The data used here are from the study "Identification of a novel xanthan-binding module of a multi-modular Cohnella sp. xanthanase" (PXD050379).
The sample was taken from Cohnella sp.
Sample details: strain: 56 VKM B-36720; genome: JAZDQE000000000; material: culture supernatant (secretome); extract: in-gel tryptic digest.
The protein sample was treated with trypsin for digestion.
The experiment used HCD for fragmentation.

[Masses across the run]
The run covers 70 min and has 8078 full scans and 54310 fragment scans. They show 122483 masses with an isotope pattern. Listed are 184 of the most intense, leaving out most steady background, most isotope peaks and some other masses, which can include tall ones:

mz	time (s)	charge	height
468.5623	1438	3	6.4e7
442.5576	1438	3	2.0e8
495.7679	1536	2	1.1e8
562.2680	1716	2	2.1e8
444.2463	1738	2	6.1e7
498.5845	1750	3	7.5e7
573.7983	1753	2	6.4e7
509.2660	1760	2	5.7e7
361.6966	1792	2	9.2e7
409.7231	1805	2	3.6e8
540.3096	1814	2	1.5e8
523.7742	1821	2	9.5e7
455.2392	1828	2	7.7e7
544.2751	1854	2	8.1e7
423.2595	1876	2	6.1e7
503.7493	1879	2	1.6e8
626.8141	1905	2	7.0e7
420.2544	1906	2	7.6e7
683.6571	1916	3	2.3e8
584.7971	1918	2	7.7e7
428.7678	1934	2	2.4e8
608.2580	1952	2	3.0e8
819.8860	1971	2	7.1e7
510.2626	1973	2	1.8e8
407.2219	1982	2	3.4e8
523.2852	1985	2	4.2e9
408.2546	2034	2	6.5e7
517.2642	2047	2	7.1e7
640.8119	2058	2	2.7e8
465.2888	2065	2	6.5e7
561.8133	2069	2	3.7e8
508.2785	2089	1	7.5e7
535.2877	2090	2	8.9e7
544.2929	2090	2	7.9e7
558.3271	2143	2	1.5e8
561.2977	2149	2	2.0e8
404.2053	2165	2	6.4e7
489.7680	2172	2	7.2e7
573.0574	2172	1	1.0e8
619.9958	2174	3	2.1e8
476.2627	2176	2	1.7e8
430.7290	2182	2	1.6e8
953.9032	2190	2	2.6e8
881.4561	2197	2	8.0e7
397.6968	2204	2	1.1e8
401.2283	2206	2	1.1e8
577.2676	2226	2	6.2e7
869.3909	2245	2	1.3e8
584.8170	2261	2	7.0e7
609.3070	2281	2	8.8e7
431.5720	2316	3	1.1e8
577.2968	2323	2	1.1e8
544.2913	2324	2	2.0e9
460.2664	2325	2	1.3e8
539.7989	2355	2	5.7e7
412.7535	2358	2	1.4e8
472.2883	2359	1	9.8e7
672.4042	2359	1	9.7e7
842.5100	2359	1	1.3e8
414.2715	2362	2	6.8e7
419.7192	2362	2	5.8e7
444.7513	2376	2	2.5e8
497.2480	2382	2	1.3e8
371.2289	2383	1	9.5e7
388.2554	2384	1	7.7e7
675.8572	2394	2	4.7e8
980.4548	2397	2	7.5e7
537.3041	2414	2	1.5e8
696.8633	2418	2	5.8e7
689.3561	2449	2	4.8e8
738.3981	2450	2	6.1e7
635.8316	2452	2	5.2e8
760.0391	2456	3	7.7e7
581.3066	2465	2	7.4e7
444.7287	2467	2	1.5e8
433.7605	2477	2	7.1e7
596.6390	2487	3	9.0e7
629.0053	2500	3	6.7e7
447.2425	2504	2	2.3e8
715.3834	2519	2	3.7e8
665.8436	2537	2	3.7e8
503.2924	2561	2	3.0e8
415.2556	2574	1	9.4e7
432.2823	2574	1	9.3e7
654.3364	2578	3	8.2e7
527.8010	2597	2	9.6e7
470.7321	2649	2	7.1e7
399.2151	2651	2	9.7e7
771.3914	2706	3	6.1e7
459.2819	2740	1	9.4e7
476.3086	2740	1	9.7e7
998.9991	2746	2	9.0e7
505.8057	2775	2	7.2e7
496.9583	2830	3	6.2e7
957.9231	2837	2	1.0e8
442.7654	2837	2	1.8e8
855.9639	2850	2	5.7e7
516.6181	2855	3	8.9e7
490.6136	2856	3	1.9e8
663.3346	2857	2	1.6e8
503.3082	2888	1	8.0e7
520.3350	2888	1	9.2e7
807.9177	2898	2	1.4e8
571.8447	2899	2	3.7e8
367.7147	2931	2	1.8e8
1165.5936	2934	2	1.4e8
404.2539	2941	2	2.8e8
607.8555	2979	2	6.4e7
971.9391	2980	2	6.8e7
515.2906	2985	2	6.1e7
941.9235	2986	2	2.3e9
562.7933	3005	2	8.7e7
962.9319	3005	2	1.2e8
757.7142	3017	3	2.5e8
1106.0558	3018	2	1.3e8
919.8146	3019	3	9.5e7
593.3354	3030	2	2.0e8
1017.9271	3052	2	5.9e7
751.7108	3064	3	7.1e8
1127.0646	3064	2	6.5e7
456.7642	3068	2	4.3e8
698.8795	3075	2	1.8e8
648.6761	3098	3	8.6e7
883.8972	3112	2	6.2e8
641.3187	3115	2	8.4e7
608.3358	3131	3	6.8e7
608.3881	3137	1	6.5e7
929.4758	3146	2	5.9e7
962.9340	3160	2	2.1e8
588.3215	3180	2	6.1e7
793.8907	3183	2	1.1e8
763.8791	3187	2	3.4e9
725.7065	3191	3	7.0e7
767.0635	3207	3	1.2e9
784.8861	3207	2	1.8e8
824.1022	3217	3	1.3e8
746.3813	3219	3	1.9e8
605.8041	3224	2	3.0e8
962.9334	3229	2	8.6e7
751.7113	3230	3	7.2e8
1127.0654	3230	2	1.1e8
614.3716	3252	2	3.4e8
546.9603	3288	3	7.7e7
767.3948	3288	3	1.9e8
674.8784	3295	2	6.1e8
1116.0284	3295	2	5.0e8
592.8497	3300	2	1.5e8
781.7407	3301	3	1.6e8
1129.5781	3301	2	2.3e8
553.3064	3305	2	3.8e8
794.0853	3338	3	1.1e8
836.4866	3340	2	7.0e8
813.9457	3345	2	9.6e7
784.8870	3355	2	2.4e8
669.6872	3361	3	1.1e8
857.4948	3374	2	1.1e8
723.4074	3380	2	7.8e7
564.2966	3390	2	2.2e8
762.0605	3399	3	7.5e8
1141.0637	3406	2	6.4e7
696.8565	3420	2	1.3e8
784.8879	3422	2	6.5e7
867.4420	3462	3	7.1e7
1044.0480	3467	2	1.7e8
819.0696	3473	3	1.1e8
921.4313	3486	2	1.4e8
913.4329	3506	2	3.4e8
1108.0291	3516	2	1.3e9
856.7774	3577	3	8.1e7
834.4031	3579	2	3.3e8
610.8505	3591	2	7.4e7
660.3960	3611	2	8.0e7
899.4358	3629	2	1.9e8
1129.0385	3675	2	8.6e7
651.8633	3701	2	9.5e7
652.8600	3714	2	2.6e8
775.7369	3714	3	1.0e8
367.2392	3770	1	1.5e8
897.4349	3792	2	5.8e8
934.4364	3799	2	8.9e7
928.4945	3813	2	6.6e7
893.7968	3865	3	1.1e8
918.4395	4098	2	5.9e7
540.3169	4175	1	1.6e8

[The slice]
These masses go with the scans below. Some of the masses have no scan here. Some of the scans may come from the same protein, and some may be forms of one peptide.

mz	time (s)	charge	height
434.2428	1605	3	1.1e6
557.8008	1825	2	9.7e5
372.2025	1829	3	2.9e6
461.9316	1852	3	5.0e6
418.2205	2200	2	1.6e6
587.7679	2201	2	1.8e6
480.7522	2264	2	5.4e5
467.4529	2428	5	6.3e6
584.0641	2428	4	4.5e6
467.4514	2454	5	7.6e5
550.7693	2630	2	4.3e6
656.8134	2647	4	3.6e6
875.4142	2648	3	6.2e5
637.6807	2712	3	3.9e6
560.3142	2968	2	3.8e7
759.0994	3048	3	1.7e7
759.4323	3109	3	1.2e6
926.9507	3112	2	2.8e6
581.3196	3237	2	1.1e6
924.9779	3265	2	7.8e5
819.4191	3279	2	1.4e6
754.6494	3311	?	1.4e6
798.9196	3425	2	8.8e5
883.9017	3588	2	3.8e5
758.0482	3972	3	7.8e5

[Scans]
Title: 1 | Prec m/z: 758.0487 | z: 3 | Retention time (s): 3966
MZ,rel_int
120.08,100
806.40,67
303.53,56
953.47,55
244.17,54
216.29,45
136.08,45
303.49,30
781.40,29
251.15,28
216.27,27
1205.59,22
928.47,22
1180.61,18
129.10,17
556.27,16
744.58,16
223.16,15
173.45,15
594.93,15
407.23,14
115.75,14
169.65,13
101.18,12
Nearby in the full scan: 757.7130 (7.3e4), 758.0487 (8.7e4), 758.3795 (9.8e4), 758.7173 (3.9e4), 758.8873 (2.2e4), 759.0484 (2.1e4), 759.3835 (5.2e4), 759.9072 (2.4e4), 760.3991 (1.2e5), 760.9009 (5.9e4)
Proposed peptides: {"HLPETLDFLNYFM[+15.9949]LNYPK as its M+1 isotope": "99%"}
From: Extracellular solute-binding protein (KB449_27275, A0ABT6TPD2, Cohnella hashimotonis)
Fragment matches:
120.08 → F immonium
806.40 → b7
953.47 → b8
244.17 → y2
136.08 → Y immonium
781.40 → y6
251.15 → b2
1205.59 → y9
928.47 → y7
1180.61 → b10
129.10 → y1-H2O
223.16 → a2
407.23 → y3

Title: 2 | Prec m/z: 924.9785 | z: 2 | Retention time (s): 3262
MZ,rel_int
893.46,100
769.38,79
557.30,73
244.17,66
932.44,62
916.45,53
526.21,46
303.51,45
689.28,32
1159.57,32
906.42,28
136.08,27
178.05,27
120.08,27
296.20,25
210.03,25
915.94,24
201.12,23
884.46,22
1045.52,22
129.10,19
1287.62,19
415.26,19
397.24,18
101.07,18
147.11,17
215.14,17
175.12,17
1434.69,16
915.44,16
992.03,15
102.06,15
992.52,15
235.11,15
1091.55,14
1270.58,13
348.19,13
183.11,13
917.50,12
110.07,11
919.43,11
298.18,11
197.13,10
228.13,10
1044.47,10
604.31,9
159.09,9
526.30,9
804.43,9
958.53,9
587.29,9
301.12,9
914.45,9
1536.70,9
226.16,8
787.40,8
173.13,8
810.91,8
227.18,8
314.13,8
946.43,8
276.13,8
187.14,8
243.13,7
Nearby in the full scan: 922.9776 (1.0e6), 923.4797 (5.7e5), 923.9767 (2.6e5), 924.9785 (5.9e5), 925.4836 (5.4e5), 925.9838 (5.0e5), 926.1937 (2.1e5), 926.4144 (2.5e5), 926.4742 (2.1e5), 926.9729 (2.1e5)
Proposed peptides: {"VTITFQNIYPDPTDPK": "99%"}
From: Extracellular solute-binding protein (KB449_27275, A0ABT6TPD2, Cohnella hashimotonis)
Fragment matches:
769.38 → y7
557.30 → y5
244.17 → y2
932.44 → y8
916.45 → precursor-NH3^2+
526.21 → internal-PDPTD
1159.57 → y10
136.08 → Y immonium
120.08 → F immonium
296.20 → b3-H2O
201.12 → b2
1045.52 → y9
129.10 → y1-H2O
1287.62 → y11
415.26 → b4
397.24 → b4-H2O
101.07 → Q immonium
147.11 → y1
215.14 → internal-TI
1434.69 → y12
1270.58 → y11-NH3
183.11 → b2-H2O
917.50 → b8
197.13 → internal-TI-H2O
228.13 → internal-NI
804.43 → b7
226.16 → y2-H2O
787.40 → b7-NH3
173.13 → a2
314.13 → internal-DPT
276.13 → internal-FQ
187.14 → internal-TI-CO

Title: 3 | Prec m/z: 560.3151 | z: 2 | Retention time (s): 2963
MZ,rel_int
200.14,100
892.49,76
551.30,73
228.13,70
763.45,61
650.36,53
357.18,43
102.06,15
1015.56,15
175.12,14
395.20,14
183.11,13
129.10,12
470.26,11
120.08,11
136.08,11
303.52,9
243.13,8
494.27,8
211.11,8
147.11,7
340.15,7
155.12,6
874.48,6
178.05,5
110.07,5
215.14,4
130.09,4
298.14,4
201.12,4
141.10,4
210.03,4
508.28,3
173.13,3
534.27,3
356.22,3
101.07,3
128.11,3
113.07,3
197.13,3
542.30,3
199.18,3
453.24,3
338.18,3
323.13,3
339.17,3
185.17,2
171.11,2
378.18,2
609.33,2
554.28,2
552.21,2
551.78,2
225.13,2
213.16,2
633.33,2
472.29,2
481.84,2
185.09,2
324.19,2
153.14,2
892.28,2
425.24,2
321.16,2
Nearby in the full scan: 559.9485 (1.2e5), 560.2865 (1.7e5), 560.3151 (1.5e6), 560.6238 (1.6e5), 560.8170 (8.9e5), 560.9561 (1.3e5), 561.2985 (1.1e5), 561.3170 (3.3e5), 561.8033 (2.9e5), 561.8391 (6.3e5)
Proposed peptides: {"NLELVGVGYR": "99%"}
From: Large ribosomal subunit protein uL6 (rplF, A0ABT6TAR1, Cohnella hashimotonis)
Fragment matches:
200.14 → a2
892.49 → y8
551.30 → y5
228.13 → b2
763.45 → y7
650.36 → y6
357.18 → b3
102.06 → E immonium
175.12 → y1
395.20 → y3
470.26 → b4
136.08 → Y immonium
243.13 → internal-LE
494.27 → y4
211.11 → b2-NH3
340.15 → b3-NH3
874.48 → y8-H2O
215.14 → internal-LE-CO
534.27 → y5-NH3
356.22 → internal-LEL
453.24 → b4-NH3
338.18 → y2
339.17 → b3-H2O
185.17 → internal-LV-CO
378.18 → y3-NH3
609.33 → b6-NH3
225.13 → internal-LE-H2O
213.16 → internal-LV
633.33 → y6-NH3
321.16 → y2-NH3

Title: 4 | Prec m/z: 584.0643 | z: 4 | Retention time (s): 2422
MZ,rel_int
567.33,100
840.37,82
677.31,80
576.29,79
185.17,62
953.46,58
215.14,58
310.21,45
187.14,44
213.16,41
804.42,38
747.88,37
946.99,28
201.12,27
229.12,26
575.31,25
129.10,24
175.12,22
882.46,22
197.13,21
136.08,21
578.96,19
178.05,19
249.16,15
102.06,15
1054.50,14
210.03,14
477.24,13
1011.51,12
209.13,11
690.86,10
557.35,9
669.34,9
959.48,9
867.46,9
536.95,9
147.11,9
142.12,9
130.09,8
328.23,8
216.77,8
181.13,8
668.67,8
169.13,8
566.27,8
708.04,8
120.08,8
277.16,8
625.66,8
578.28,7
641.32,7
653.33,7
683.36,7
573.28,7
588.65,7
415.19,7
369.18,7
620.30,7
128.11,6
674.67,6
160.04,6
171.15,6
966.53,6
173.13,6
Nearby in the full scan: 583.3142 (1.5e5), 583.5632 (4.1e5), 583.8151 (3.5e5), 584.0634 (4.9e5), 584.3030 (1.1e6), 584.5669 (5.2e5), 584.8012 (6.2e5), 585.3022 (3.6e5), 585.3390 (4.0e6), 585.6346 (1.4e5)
Proposed peptides: {"LVVEEGVINVERPSD[+14.0157]NKEHR": "40%", "LVVEEGVINVE[+14.0157]RPSDNKEHR": "25%", "LVVEEGVINVER[+14.0157]PSDNKEHR": "15%"}
From: Large ribosomal subunit protein uL6 (rplF, A0ABT6TAR1, Cohnella hashimotonis), if the peptide is right
Fragment matches, assuming the first:
185.17 → a2
213.16 → b2
804.42 → y13^2+
747.88 → y12^2+
946.99 → y16^2+
175.12 → y1
882.46 → y15^2+
102.06 → E immonium
1011.51 → y17^2+
690.86 → y11^2+
641.32 → y10^2+
683.36 → y5
588.65 → y15^3+
415.19 → internal-VEEG

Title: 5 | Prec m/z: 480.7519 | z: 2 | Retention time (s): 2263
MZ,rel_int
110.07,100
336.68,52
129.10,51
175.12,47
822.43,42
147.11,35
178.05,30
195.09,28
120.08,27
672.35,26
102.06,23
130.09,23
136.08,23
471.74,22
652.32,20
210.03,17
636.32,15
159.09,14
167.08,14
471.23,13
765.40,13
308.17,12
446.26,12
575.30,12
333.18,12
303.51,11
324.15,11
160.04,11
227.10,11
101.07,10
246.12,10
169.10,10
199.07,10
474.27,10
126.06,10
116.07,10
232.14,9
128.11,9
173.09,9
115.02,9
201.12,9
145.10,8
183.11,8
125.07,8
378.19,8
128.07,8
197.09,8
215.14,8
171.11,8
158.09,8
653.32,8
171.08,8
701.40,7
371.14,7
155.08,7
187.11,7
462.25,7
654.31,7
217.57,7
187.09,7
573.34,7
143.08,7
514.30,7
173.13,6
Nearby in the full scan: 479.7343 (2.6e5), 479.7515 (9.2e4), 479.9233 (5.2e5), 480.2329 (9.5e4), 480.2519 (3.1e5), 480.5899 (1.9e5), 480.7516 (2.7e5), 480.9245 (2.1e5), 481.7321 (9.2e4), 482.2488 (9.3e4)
Proposed peptides: {"HGIYAWGR as its M+1 isotope": "99%"}
From: Methylthioribulose-1-phosphate dehydratase (mtnB, A0ABT6TG43, Cohnella hashimotonis)
Fragment matches:
110.07 → H immonium
175.12 → y1
822.43 → y7
195.09 → b2
136.08 → Y immonium
652.32 → y5
159.09 → W immonium
471.23 → b4
765.40 → y6
308.17 → b3
232.14 → y2
158.09 → y1-NH3

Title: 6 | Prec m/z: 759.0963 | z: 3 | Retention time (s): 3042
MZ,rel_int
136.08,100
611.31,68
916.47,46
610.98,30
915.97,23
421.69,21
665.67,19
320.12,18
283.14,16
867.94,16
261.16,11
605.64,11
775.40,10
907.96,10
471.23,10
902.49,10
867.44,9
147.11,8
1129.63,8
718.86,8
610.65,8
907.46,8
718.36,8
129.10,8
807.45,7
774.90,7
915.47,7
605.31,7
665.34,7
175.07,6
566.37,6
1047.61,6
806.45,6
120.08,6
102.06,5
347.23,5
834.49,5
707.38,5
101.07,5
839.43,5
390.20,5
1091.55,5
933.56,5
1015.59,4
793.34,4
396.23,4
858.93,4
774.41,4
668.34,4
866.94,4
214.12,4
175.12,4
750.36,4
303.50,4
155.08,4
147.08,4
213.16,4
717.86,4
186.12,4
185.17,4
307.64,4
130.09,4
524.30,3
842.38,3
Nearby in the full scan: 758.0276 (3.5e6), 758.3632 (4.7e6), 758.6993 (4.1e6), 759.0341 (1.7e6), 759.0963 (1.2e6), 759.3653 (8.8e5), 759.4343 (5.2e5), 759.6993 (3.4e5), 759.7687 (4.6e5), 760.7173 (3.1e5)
Proposed peptides: {"KPIQVPNGVNVNLDNNVITVK": "90%"}
From: Large ribosomal subunit protein uL6 (rplF, A0ABT6TAR1, Cohnella hashimotonis)
Fragment matches:
902.49 → y8
147.11 → y1
1129.63 → y10
129.10 → y1-H2O
566.37 → b5
1047.61 → b10
347.23 → y3
834.49 → b8
101.07 → Q immonium
933.56 → b9
1015.59 → y9
130.09 → y1-NH3
524.30 → b10^2+

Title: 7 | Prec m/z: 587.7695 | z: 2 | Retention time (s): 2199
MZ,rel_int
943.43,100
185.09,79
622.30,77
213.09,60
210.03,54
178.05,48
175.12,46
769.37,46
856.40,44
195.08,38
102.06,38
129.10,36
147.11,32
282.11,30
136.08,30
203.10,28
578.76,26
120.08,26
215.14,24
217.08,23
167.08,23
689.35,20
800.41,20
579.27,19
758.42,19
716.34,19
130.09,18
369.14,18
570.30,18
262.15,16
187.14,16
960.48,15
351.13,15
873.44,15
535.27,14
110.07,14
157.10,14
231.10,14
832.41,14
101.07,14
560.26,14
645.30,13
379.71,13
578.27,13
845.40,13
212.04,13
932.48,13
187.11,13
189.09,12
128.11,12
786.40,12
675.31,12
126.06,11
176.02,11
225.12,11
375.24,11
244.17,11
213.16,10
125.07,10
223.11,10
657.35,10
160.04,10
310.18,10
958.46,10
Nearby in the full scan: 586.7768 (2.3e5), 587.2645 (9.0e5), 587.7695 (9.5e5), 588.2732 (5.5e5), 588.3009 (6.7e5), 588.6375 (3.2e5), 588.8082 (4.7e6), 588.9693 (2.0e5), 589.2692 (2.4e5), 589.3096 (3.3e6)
Proposed peptides: {"QEEIDSYYK": "40%"}
From: Flagellar M-ring protein (fliF, A0ABT6TJV2, Cohnella hashimotonis), if the peptide is right
Fragment matches:
102.06 → E immonium
129.10 → y1-H2O
147.11 → y1
136.08 → Y immonium
578.76 → precursor-H2O^2+
130.09 → y1-NH3
369.14 → b3-H2O
101.07 → a1
675.31 → y5
310.18 → y2

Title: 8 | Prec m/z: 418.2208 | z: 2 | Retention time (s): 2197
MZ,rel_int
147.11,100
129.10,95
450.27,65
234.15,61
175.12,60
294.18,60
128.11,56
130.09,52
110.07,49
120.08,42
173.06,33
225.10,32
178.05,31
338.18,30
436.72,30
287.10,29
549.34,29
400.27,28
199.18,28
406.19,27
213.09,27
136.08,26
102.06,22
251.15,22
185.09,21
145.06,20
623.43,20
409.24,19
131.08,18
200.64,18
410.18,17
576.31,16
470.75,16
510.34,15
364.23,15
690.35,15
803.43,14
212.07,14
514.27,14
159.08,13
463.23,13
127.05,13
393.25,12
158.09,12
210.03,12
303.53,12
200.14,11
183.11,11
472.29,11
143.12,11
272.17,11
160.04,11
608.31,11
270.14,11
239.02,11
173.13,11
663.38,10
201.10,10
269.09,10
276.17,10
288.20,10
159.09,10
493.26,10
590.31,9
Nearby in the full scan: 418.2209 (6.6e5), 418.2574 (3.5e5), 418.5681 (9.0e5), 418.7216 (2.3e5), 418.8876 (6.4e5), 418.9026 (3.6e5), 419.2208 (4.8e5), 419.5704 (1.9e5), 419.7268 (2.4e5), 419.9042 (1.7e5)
Proposed peptides: {"DGNVGVFK": "99%"}
From: Extracellular solute-binding protein (KB449_27275, A0ABT6TPD2, Cohnella hashimotonis)
Fragment matches:
147.11 → y1
129.10 → y1-H2O
450.27 → y4
294.18 → y2
130.09 → y1-NH3
120.08 → F immonium
173.06 → b2
287.10 → b3
549.34 → y5
145.06 → a2
393.25 → y3
663.38 → y6
269.09 → b3-H2O
276.17 → y2-H2O

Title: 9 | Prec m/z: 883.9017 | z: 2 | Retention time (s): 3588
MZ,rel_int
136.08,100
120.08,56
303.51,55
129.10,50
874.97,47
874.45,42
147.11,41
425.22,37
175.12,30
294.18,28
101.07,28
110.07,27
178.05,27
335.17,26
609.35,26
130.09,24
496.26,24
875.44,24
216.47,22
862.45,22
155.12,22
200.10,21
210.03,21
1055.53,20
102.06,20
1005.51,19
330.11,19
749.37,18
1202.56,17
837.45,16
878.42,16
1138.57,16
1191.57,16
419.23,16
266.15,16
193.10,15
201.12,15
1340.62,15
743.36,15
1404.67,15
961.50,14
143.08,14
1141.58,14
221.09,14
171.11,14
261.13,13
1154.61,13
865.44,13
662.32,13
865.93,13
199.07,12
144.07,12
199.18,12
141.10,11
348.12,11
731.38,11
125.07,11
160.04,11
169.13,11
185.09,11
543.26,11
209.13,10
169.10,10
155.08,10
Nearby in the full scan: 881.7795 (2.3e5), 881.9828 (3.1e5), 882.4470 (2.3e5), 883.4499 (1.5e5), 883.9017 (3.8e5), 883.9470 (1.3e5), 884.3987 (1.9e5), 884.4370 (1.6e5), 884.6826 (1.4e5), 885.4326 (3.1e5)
Proposed peptides: {"AAGYSDM[+15.9949]AM[+15.9949]EVLAMFK": "99%"}
From: Extracellular solute-binding protein (KB449_27275, A0ABT6TPD2, Cohnella hashimotonis)
Fragment matches:
136.08 → Y immonium
120.08 → F immonium
129.10 → y1-H2O
147.11 → y1
425.22 → y3
294.18 → y2
609.35 → y5
130.09 → y1-NH3
496.26 → y4
200.10 → b3
1055.53 → y9
102.06 → E immonium
330.11 → internal-AM[+15.9949]E-H2O
1202.56 → y10
837.45 → y7
1138.57 → y10-CH4SO
1340.62 → y12-CH4SO
143.08 → b2
348.12 → internal-AM[+15.9949]E
125.07 → b2-H2O

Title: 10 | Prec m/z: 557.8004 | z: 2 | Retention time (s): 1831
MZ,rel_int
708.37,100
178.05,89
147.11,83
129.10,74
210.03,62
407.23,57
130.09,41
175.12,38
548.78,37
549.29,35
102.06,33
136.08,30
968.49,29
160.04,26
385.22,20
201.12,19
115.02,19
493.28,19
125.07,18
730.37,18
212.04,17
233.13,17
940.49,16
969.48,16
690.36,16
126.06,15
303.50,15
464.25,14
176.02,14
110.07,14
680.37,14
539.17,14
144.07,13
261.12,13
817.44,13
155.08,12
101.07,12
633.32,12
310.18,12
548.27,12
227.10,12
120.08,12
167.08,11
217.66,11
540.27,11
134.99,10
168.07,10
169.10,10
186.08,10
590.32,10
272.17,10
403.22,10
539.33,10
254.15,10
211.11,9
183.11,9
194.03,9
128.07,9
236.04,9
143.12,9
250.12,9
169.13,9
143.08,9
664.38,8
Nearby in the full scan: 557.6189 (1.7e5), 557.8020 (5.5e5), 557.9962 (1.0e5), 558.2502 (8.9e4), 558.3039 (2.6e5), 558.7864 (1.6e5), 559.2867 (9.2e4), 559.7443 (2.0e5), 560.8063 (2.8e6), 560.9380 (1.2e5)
Proposed peptides: {"EVRPPEPYK": "90%"}
From: Large ribosomal subunit protein uL6 (rplF, A0ABT6TAR1, Cohnella hashimotonis)
Fragment matches:
708.37 → b6
147.11 → y1
129.10 → y1-H2O
407.23 → y3
130.09 → y1-NH3
549.29 → precursor-NH3^2+
102.06 → a1
136.08 → Y immonium
968.49 → b8
385.22 → b3
201.12 → a2
493.28 → y8^2+
730.37 → y6
233.13 → b4-NH3^2+
940.49 → a8
690.36 → b6-H2O
680.37 → a6
261.12 → internal-PY
633.32 → y5
310.18 → y2
227.10 → internal-PE
403.22 → b7^2+
211.11 → b2-H2O

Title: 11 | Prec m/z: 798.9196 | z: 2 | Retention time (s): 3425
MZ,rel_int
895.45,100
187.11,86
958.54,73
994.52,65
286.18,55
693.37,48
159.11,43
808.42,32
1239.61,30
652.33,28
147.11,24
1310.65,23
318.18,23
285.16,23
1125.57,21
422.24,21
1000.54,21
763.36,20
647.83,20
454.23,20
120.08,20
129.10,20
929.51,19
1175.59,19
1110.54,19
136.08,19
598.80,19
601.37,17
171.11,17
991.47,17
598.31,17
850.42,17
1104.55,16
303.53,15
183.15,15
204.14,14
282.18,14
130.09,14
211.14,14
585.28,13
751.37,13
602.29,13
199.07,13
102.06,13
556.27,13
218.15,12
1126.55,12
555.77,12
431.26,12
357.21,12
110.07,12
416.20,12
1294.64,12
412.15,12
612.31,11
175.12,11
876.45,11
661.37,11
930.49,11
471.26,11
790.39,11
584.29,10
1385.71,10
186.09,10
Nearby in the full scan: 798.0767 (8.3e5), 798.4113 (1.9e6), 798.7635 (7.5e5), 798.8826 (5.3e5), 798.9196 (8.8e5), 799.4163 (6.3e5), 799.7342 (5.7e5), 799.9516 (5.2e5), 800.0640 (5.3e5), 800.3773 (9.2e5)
Proposed peptides: {"SVVANMVSGVTEGFAK as its M+1 isotope": "99%"}
From: Large ribosomal subunit protein uL6 (rplF, A0ABT6TAR1, Cohnella hashimotonis)
Fragment matches:
895.45 → y9
187.11 → b2
994.52 → y10
286.18 → b3
159.11 → a2
808.42 → y8
1239.61 → y12
652.33 → y6
147.11 → y1
1310.65 → y13
285.16 → internal-VAN
1125.57 → y11
422.24 → y4
454.23 → b5-NH3
120.08 → F immonium
129.10 → y1-H2O
171.11 → internal-VA
130.09 → y1-NH3
585.28 → b6-NH3
102.06 → E immonium
218.15 → y2
357.21 → b4
416.20 → internal-VANM
471.26 → b5
584.29 → b6-H2O
186.09 → internal-AN

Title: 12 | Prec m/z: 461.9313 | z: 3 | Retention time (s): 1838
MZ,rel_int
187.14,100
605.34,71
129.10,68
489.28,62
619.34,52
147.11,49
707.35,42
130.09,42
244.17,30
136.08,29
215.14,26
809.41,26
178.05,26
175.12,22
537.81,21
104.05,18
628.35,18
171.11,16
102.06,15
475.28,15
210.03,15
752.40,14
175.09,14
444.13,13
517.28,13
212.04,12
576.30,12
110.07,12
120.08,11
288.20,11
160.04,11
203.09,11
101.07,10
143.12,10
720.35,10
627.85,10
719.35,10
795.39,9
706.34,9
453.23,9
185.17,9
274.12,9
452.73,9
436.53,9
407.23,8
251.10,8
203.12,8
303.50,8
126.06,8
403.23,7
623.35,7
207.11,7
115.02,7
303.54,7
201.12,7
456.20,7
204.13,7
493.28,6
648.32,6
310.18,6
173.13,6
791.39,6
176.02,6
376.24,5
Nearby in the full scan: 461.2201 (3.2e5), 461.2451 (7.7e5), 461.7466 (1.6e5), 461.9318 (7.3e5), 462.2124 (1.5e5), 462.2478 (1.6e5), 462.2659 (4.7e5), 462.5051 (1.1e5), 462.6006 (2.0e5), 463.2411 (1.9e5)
Relative to scan 10, this peptide measures about 269.19 Da heavier. Shared peaks include scan 10's y1, y2, y3 and y8^2+. Shifted by that mass, divided by the ion's charge: scan 10's b7^2+ to 537.81 (b9^2+ here).
Proposed peptides: {"IREVRPPEPYK": "98%"}
From: Large ribosomal subunit protein uL6 (rplF, A0ABT6TAR1, Cohnella hashimotonis)
Fragment matches:
129.10 → y1-H2O
489.28 → b8^2+
619.34 → b10^2+
147.11 → y1
130.09 → y1-NH3
136.08 → Y immonium
537.81 → b9^2+
102.06 → E immonium
407.23 → y3
493.28 → y8^2+
310.18 → y2
376.24 → b6^2+

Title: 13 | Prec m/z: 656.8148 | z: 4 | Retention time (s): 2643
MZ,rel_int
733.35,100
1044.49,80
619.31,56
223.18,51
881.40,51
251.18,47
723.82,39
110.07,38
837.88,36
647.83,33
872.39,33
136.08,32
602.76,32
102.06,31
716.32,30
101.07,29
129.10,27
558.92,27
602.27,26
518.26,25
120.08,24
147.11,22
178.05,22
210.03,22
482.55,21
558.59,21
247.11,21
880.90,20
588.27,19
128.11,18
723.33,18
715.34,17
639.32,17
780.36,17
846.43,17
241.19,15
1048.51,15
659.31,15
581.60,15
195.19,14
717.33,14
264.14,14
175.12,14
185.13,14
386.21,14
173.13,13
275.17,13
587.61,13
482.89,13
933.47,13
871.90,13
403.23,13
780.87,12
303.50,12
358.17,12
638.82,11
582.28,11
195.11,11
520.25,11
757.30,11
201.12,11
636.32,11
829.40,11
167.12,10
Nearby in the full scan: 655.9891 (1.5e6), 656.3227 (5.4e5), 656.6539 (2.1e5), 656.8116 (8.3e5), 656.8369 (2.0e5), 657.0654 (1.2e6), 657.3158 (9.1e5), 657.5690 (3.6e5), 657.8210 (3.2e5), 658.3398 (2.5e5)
Proposed peptides: {"QYETDHPNVHIELDSLNTDQQK": "90%"}
From: Extracellular solute-binding protein (KB449_27275, A0ABT6TPD2, Cohnella hashimotonis)
Fragment matches:
733.35 → y6
619.31 → y5
881.40 → b15-NH3^2+
723.82 → b12-NH3^2+
110.07 → H immonium
837.88 → b14-NH3^2+
136.08 → Y immonium
602.76 → b10-NH3^2+
102.06 → E immonium
716.32 → y6-NH3
101.07 → a1
129.10 → y1-H2O
602.27 → b10-H2O^2+
518.26 → y4
147.11 → y1
880.90 → b15-H2O^2+
723.33 → b12-H2O^2+
715.34 → y6-H2O
780.36 → b13-NH3^2+
846.43 → y7
1048.51 → y9
659.31 → b11-NH3^2+
264.14 → a2
386.21 → y3-NH3
173.13 → internal-SL-CO
275.17 → y2
933.47 → y8
403.23 → y3
358.17 → y6-H2O^2+
757.30 → b6-NH3
201.12 → internal-SL
829.40 → y7-NH3

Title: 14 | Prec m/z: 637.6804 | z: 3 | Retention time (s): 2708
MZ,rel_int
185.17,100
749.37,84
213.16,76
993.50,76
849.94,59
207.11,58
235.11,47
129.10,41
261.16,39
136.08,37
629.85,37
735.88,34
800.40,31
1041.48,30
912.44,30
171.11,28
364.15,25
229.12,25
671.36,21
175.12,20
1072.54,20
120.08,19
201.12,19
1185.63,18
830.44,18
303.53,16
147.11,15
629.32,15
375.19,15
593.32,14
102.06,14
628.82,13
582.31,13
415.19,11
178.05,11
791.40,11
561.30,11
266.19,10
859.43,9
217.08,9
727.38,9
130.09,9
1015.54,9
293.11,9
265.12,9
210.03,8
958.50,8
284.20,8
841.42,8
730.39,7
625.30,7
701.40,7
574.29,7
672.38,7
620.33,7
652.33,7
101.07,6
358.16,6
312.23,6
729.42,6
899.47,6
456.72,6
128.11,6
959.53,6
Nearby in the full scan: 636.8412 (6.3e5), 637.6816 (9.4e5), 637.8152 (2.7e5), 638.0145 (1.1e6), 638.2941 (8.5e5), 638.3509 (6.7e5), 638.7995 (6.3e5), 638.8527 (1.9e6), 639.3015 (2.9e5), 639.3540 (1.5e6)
Proposed peptides: no peptide assigned

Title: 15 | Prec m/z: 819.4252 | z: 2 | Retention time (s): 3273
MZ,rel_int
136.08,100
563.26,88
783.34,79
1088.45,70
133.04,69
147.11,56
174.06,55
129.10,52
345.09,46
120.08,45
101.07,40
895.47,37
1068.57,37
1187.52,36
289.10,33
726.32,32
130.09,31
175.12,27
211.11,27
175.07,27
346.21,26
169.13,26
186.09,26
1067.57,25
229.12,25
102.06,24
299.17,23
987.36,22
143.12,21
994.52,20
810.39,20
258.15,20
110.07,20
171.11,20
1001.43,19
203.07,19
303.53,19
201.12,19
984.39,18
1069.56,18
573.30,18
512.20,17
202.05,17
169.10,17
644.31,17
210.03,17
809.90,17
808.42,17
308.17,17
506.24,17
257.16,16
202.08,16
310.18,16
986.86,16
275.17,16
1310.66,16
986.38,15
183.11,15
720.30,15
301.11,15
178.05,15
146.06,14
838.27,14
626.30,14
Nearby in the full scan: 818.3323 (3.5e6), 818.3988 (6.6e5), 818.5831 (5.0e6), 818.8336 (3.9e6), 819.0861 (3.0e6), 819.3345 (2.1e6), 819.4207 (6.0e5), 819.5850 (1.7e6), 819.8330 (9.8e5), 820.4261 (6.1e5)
Proposed peptides: {"[+42.0106]-SVVANMVSGVTEGFAK": "35%"}
From: Large ribosomal subunit protein uL6 (rplF, A0ABT6TAR1, Cohnella hashimotonis), if the peptide is right
Fragment matches:
147.11 → y1
129.10 → y1-H2O
120.08 → F immonium
895.47 → y9
130.09 → y1-NH3
211.11 → b2-H2O
229.12 → b2
102.06 → a1
994.52 → y10
258.15 → internal-GVT
201.12 → a2
644.31 → b6
808.42 → y8
310.18 → b3-H2O
1310.66 → y13
626.30 → b6-H2O

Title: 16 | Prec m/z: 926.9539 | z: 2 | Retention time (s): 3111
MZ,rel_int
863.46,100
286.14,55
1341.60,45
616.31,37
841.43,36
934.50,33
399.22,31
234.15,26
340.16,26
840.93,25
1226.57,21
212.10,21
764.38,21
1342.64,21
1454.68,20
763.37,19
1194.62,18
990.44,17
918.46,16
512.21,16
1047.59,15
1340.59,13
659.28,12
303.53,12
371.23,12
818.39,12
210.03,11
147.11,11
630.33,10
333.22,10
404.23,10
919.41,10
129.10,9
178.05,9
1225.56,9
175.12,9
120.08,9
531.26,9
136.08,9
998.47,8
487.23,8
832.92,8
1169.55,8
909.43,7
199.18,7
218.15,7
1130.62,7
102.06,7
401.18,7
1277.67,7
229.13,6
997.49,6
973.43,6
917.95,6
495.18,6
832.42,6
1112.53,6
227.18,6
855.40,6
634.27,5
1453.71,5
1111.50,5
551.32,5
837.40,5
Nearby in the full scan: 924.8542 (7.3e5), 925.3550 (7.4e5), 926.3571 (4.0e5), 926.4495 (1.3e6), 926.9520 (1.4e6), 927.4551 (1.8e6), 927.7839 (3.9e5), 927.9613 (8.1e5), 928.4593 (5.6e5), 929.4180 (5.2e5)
Proposed peptides: {"GDPNQFM[+15.9949]LAPGSAFAVSK": "99%"}
From: Extracellular solute-binding protein (KB449_27275, A0ABT6TPD2, Cohnella hashimotonis)
Fragment matches:
863.46 → y9
841.43 → y16^2+ 13C
934.50 → y10
234.15 → y2
340.16 → internal-PNQ
840.93 → y16^2+
1194.62 → y12
990.44 → b9
512.21 → b5
1047.59 → y11
659.28 → b6
147.11 → y1
333.22 → y3
919.41 → b8
129.10 → y1-H2O
120.08 → F immonium
531.26 → internal-PGSAFA
487.23 → internal-PNQF
832.92 → y16-NH3^2+ 13C
917.95 → precursor-H2O^2+
495.18 → b5-NH3
832.42 → y16-NH3^2+
855.40 → b8-CH4SO
634.27 → internal-PNQFM[+15.9949]
551.32 → y5
Likely also present: GDIIIDGGNAYFPDTQR/2 at m/z 926.45, with y1 175.12, b3 286.14, b4 399.22, y5 616.31, y6 763.37, y11 1225.56, y12 1340.59

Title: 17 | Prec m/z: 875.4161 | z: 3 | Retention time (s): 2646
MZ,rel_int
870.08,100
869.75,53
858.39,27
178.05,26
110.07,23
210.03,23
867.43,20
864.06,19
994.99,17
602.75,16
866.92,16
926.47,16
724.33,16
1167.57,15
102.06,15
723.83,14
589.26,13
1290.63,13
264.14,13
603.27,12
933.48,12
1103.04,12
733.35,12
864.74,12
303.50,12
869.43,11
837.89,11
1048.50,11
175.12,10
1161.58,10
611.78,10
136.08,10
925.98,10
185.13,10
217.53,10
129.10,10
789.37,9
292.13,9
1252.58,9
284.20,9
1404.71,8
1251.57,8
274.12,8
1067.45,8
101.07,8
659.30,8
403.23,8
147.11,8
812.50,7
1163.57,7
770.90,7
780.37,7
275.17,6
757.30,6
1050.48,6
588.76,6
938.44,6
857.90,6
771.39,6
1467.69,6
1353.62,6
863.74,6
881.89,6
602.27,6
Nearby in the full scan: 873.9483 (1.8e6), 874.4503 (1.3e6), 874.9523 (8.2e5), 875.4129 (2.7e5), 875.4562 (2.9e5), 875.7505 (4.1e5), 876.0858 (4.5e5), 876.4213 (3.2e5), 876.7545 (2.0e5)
The same neutral mass as scan 13, at another charge and at about the same time. The peaks in common include scan 13's y1, y2, y3, y6, y8 and y9.
Proposed peptides: {"QYETDHPNVHIELDSLNTDQQK": "90%"}
From: Extracellular solute-binding protein (KB449_27275, A0ABT6TPD2, Cohnella hashimotonis)
Fragment matches:
869.75 → precursor-NH3^3+
110.07 → H immonium
602.75 → b10-NH3^2+
926.47 → y16^2+ 13C
724.33 → b12-NH3^2+ 13C
102.06 → E immonium
723.83 → b12-NH3^2+
1290.63 → y11
264.14 → a2
933.48 → y8
733.35 → y6
869.43 → precursor-H2O^3+
837.89 → b14-NH3^2+
1048.50 → y9
1161.58 → y10
136.08 → Y immonium
925.98 → y16^2+
129.10 → y1-H2O
292.13 → b2
274.12 → b2-H2O
1067.45 → b9-NH3
101.07 → a1
659.30 → b11-NH3^2+
403.23 → y3
147.11 → y1
770.90 → y13^2+
780.37 → b13-NH3^2+
275.17 → y2
757.30 → b6-NH3
602.27 → b10-H2O^2+

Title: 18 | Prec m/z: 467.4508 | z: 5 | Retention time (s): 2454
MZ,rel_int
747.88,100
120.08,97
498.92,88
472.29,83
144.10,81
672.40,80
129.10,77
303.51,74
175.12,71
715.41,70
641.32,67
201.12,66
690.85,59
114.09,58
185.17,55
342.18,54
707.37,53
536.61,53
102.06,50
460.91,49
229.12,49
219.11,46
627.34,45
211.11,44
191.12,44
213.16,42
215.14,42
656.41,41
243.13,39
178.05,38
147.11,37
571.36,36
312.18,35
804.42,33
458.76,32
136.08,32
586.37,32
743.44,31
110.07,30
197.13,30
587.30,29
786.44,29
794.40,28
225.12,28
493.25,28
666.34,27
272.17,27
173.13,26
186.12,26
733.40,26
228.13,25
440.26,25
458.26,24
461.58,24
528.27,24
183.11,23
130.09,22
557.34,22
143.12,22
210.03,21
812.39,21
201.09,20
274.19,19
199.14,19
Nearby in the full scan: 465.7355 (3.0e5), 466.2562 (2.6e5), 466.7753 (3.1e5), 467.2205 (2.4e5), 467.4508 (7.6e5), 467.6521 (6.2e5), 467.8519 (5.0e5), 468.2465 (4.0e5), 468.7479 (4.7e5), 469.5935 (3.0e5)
Proposed peptides: no reliable match

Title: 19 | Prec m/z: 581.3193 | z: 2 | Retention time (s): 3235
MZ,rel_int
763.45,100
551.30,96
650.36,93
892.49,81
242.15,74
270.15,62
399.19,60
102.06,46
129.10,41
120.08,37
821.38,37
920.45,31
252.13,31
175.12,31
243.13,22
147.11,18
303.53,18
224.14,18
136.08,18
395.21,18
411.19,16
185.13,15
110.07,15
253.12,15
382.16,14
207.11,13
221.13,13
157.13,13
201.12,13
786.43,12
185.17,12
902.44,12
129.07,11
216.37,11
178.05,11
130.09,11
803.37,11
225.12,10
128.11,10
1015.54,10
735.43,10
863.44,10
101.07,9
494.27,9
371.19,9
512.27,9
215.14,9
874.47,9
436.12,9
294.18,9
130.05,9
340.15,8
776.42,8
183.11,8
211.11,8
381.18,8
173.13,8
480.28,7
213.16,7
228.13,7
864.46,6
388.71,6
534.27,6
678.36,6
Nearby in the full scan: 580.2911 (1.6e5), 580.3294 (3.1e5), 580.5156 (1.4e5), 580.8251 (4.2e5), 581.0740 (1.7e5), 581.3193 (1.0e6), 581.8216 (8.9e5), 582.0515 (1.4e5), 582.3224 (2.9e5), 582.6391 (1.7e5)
Proposed peptides: {"[+42.0106]-NLELVGVGYR": "30%"}
From: Large ribosomal subunit protein uL6 (rplF, A0ABT6TAR1, Cohnella hashimotonis), if the peptide is right
Fragment matches:
763.45 → y7
551.30 → y5
650.36 → y6
892.49 → y8
242.15 → a2
270.15 → b2
399.19 → b3
102.06 → E immonium
252.13 → b2-H2O
175.12 → y1
243.13 → internal-LE
136.08 → Y immonium
395.21 → y3
253.12 → b2-NH3
382.16 → b3-NH3
185.17 → internal-LV-CO
129.07 → a1
225.12 → internal-LE-H2O
494.27 → y4
371.19 → a3
512.27 → b4
215.14 → internal-LE-CO
381.18 → b3-H2O
213.16 → internal-LV
534.27 → y5-NH3

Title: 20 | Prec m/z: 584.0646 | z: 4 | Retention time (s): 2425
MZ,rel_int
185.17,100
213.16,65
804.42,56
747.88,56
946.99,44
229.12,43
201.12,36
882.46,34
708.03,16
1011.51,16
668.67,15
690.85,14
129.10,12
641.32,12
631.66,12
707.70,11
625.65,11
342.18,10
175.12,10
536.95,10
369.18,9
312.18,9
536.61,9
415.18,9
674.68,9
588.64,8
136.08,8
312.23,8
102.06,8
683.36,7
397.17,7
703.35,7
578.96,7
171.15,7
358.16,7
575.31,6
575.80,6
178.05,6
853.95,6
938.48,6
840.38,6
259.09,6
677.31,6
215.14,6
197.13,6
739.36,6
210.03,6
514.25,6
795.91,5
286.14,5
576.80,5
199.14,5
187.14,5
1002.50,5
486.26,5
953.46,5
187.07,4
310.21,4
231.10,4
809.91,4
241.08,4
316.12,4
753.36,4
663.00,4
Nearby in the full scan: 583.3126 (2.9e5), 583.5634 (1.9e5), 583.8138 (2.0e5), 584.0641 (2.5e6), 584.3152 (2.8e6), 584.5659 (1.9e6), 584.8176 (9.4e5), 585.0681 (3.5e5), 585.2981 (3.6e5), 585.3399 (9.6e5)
Proposed peptides: unidentified

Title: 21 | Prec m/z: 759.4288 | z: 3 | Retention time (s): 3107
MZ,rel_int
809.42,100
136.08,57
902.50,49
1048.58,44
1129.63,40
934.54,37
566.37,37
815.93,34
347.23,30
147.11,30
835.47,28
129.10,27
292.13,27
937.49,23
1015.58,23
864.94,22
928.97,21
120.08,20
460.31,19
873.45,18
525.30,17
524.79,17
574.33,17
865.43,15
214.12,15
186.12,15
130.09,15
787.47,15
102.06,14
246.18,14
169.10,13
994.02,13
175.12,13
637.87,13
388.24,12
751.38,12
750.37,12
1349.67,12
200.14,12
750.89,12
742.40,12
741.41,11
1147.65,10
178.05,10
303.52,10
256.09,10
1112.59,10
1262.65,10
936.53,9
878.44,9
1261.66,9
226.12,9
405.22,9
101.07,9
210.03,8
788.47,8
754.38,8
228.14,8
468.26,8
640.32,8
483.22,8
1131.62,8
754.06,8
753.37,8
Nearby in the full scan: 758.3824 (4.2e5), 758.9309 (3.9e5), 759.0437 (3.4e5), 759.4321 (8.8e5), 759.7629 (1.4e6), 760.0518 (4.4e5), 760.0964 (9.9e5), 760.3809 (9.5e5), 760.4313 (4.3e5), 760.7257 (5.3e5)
Relative to scan 6, this peptide measures about 1.00 Da heavier. Shared peaks include that scan's b5, y1, y3, y8, y9 and y10. Shifted by that mass, divided by the ion's charge: scan 6's b10 to 1048.58, b10^2+ to 524.79.
Proposed peptides: {"KPIQVPN[+0.9840]GVNVNLDNNVITVK": "95%"}
From: Large ribosomal subunit protein uL6 (rplF, A0ABT6TAR1, Cohnella hashimotonis)
Fragment matches:
902.50 → y8
1048.58 → b10
1129.63 → y10
934.54 → b9
566.37 → b5
347.23 → y3
147.11 → y1
835.47 → b8
129.10 → y1-H2O
1015.58 → y9
460.31 → y4
525.30 → b10^2+ 13C
524.79 → b10^2+
574.33 → b11^2+
130.09 → y1-NH3
787.47 → y7
246.18 → y2
741.41 → y14-NH3^2+
1147.65 → b11
1112.59 → y10-NH3
101.07 → Q immonium
483.22 → internal-PN[+0.9840]GVN

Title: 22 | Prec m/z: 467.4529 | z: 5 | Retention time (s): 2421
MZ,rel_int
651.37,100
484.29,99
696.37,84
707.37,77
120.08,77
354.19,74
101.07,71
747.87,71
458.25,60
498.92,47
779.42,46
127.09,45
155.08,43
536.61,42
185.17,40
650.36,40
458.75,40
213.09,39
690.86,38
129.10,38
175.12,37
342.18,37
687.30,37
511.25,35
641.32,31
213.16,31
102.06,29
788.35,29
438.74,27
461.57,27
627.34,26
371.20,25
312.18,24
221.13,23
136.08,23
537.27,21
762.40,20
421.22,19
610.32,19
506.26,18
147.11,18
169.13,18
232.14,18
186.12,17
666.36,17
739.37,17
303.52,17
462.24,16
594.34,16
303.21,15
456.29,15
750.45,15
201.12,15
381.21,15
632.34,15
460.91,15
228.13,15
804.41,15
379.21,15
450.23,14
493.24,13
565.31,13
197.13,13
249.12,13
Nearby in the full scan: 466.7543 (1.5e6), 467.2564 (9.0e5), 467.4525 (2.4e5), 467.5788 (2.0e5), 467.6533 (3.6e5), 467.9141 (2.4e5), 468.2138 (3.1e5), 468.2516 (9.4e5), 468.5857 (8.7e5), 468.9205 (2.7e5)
Proposed peptides: no confident match

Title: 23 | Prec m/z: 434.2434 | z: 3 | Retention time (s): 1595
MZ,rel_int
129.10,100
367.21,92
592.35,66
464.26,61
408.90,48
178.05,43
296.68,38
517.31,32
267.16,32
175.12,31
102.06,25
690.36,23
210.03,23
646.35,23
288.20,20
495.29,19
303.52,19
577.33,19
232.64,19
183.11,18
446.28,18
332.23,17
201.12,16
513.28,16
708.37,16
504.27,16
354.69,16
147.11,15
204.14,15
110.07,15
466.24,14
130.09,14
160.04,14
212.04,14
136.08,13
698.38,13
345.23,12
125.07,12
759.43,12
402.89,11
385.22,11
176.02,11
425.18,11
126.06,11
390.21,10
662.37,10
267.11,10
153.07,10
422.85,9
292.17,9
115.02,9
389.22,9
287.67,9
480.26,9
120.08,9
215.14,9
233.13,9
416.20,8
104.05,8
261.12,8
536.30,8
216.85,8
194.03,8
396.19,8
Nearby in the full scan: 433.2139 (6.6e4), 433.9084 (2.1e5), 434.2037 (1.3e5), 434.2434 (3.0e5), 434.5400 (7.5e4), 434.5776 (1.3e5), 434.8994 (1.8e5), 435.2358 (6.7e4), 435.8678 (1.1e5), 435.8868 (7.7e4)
Proposed peptides: {"EVRPPEPYKGK as its M+1 isotope": "99%"}
From: Large ribosomal subunit protein uL6 (rplF, A0ABT6TAR1, Cohnella hashimotonis)
Fragment matches:
129.10 → y1-H2O
367.21 → b3-H2O
592.35 → y5
464.26 → b4-H2O
296.68 → y5^2+
102.06 → a1
690.36 → b6-H2O
495.29 → y4
577.33 → y10-NH3^2+
232.64 → b4-H2O^2+
332.23 → y3
201.12 → a2
708.37 → b6
354.69 → b6^2+
147.11 → y1
204.14 → y2
130.09 → y1-NH3
136.08 → Y immonium
385.22 → b3
292.17 → internal-YK
389.22 → internal-PYK
480.26 → internal-RPPE
233.13 → b4-NH3^2+
261.12 → internal-PY
536.30 → y9^2+

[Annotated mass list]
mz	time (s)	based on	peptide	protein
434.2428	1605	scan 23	EVRPPEPYKGK as its M+1 isotope	rplF
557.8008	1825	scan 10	EVRPPEPYK	rplF
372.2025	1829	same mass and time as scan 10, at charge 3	EVRPPEPYK	rplF
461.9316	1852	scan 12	IREVRPPEPYK	rplF
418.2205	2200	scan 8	DGNVGVFK	Extracellular solute-binding protein (A0ABT6TPD2)
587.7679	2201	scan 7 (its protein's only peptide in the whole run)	QEEIDSYYK (only a guess)	fliF, if the peptide is right (rests on one peptide)
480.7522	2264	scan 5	HGIYAWGR as its M+1 isotope	mtnB
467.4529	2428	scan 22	unknown	-
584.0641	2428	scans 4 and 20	LVVEEGVINVERPSD[+14.0157]NKEHR (only a guess)	rplF, if the peptide is right
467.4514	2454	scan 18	unknown	-
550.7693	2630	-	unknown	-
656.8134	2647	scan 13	QYETDHPNVHIELDSLNTDQQK	Extracellular solute-binding protein (A0ABT6TPD2)
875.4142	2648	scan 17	QYETDHPNVHIELDSLNTDQQK	Extracellular solute-binding protein (A0ABT6TPD2)
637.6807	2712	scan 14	unknown	-
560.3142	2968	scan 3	NLELVGVGYR	rplF
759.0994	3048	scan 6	KPIQVPNGVNVNLDNNVITVK	rplF
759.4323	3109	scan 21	KPIQVPN[+0.9840]GVNVNLDNNVITVK	rplF
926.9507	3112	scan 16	GDPNQFM[+15.9949]LAPGSAFAVSK	Extracellular solute-binding protein (A0ABT6TPD2)
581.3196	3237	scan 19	[+42.0106]-NLELVGVGYR (only a guess)	rplF, if the peptide is right
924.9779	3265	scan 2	VTITFQNIYPDPTDPK	Extracellular solute-binding protein (A0ABT6TPD2)
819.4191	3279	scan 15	[+42.0106]-SVVANMVSGVTEGFAK (only a guess)	rplF, if the peptide is right
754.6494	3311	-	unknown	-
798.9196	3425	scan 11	SVVANMVSGVTEGFAK as its M+1 isotope	rplF
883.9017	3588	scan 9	AAGYSDM[+15.9949]AM[+15.9949]EVLAMFK	Extracellular solute-binding protein (A0ABT6TPD2)
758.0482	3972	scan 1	HLPETLDFLNYFM[+15.9949]LNYPK as its M+1 isotope	Extracellular solute-binding protein (A0ABT6TPD2)

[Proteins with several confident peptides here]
- Scans 1, 2, 8, 9, 13, 16 and 17: 6 peptides of Extracellular solute-binding protein (KB449_27275, A0ABT6TPD2, Cohnella hashimotonis). These scans cover residues 66-81, 91-112, 325-332, 340-357, 361-378 and 399-414 of its 465 residues.
- Scans 3, 6, 10, 11, 12, 21 and 23: 6 peptides of Large ribosomal subunit protein uL6 (rplF, A0ABT6TAR1, Cohnella hashimotonis). These scans cover residues 7-27, 70-95 and 148-160 of its 180 residues. Scans 4, 15 and 19 may belong here too.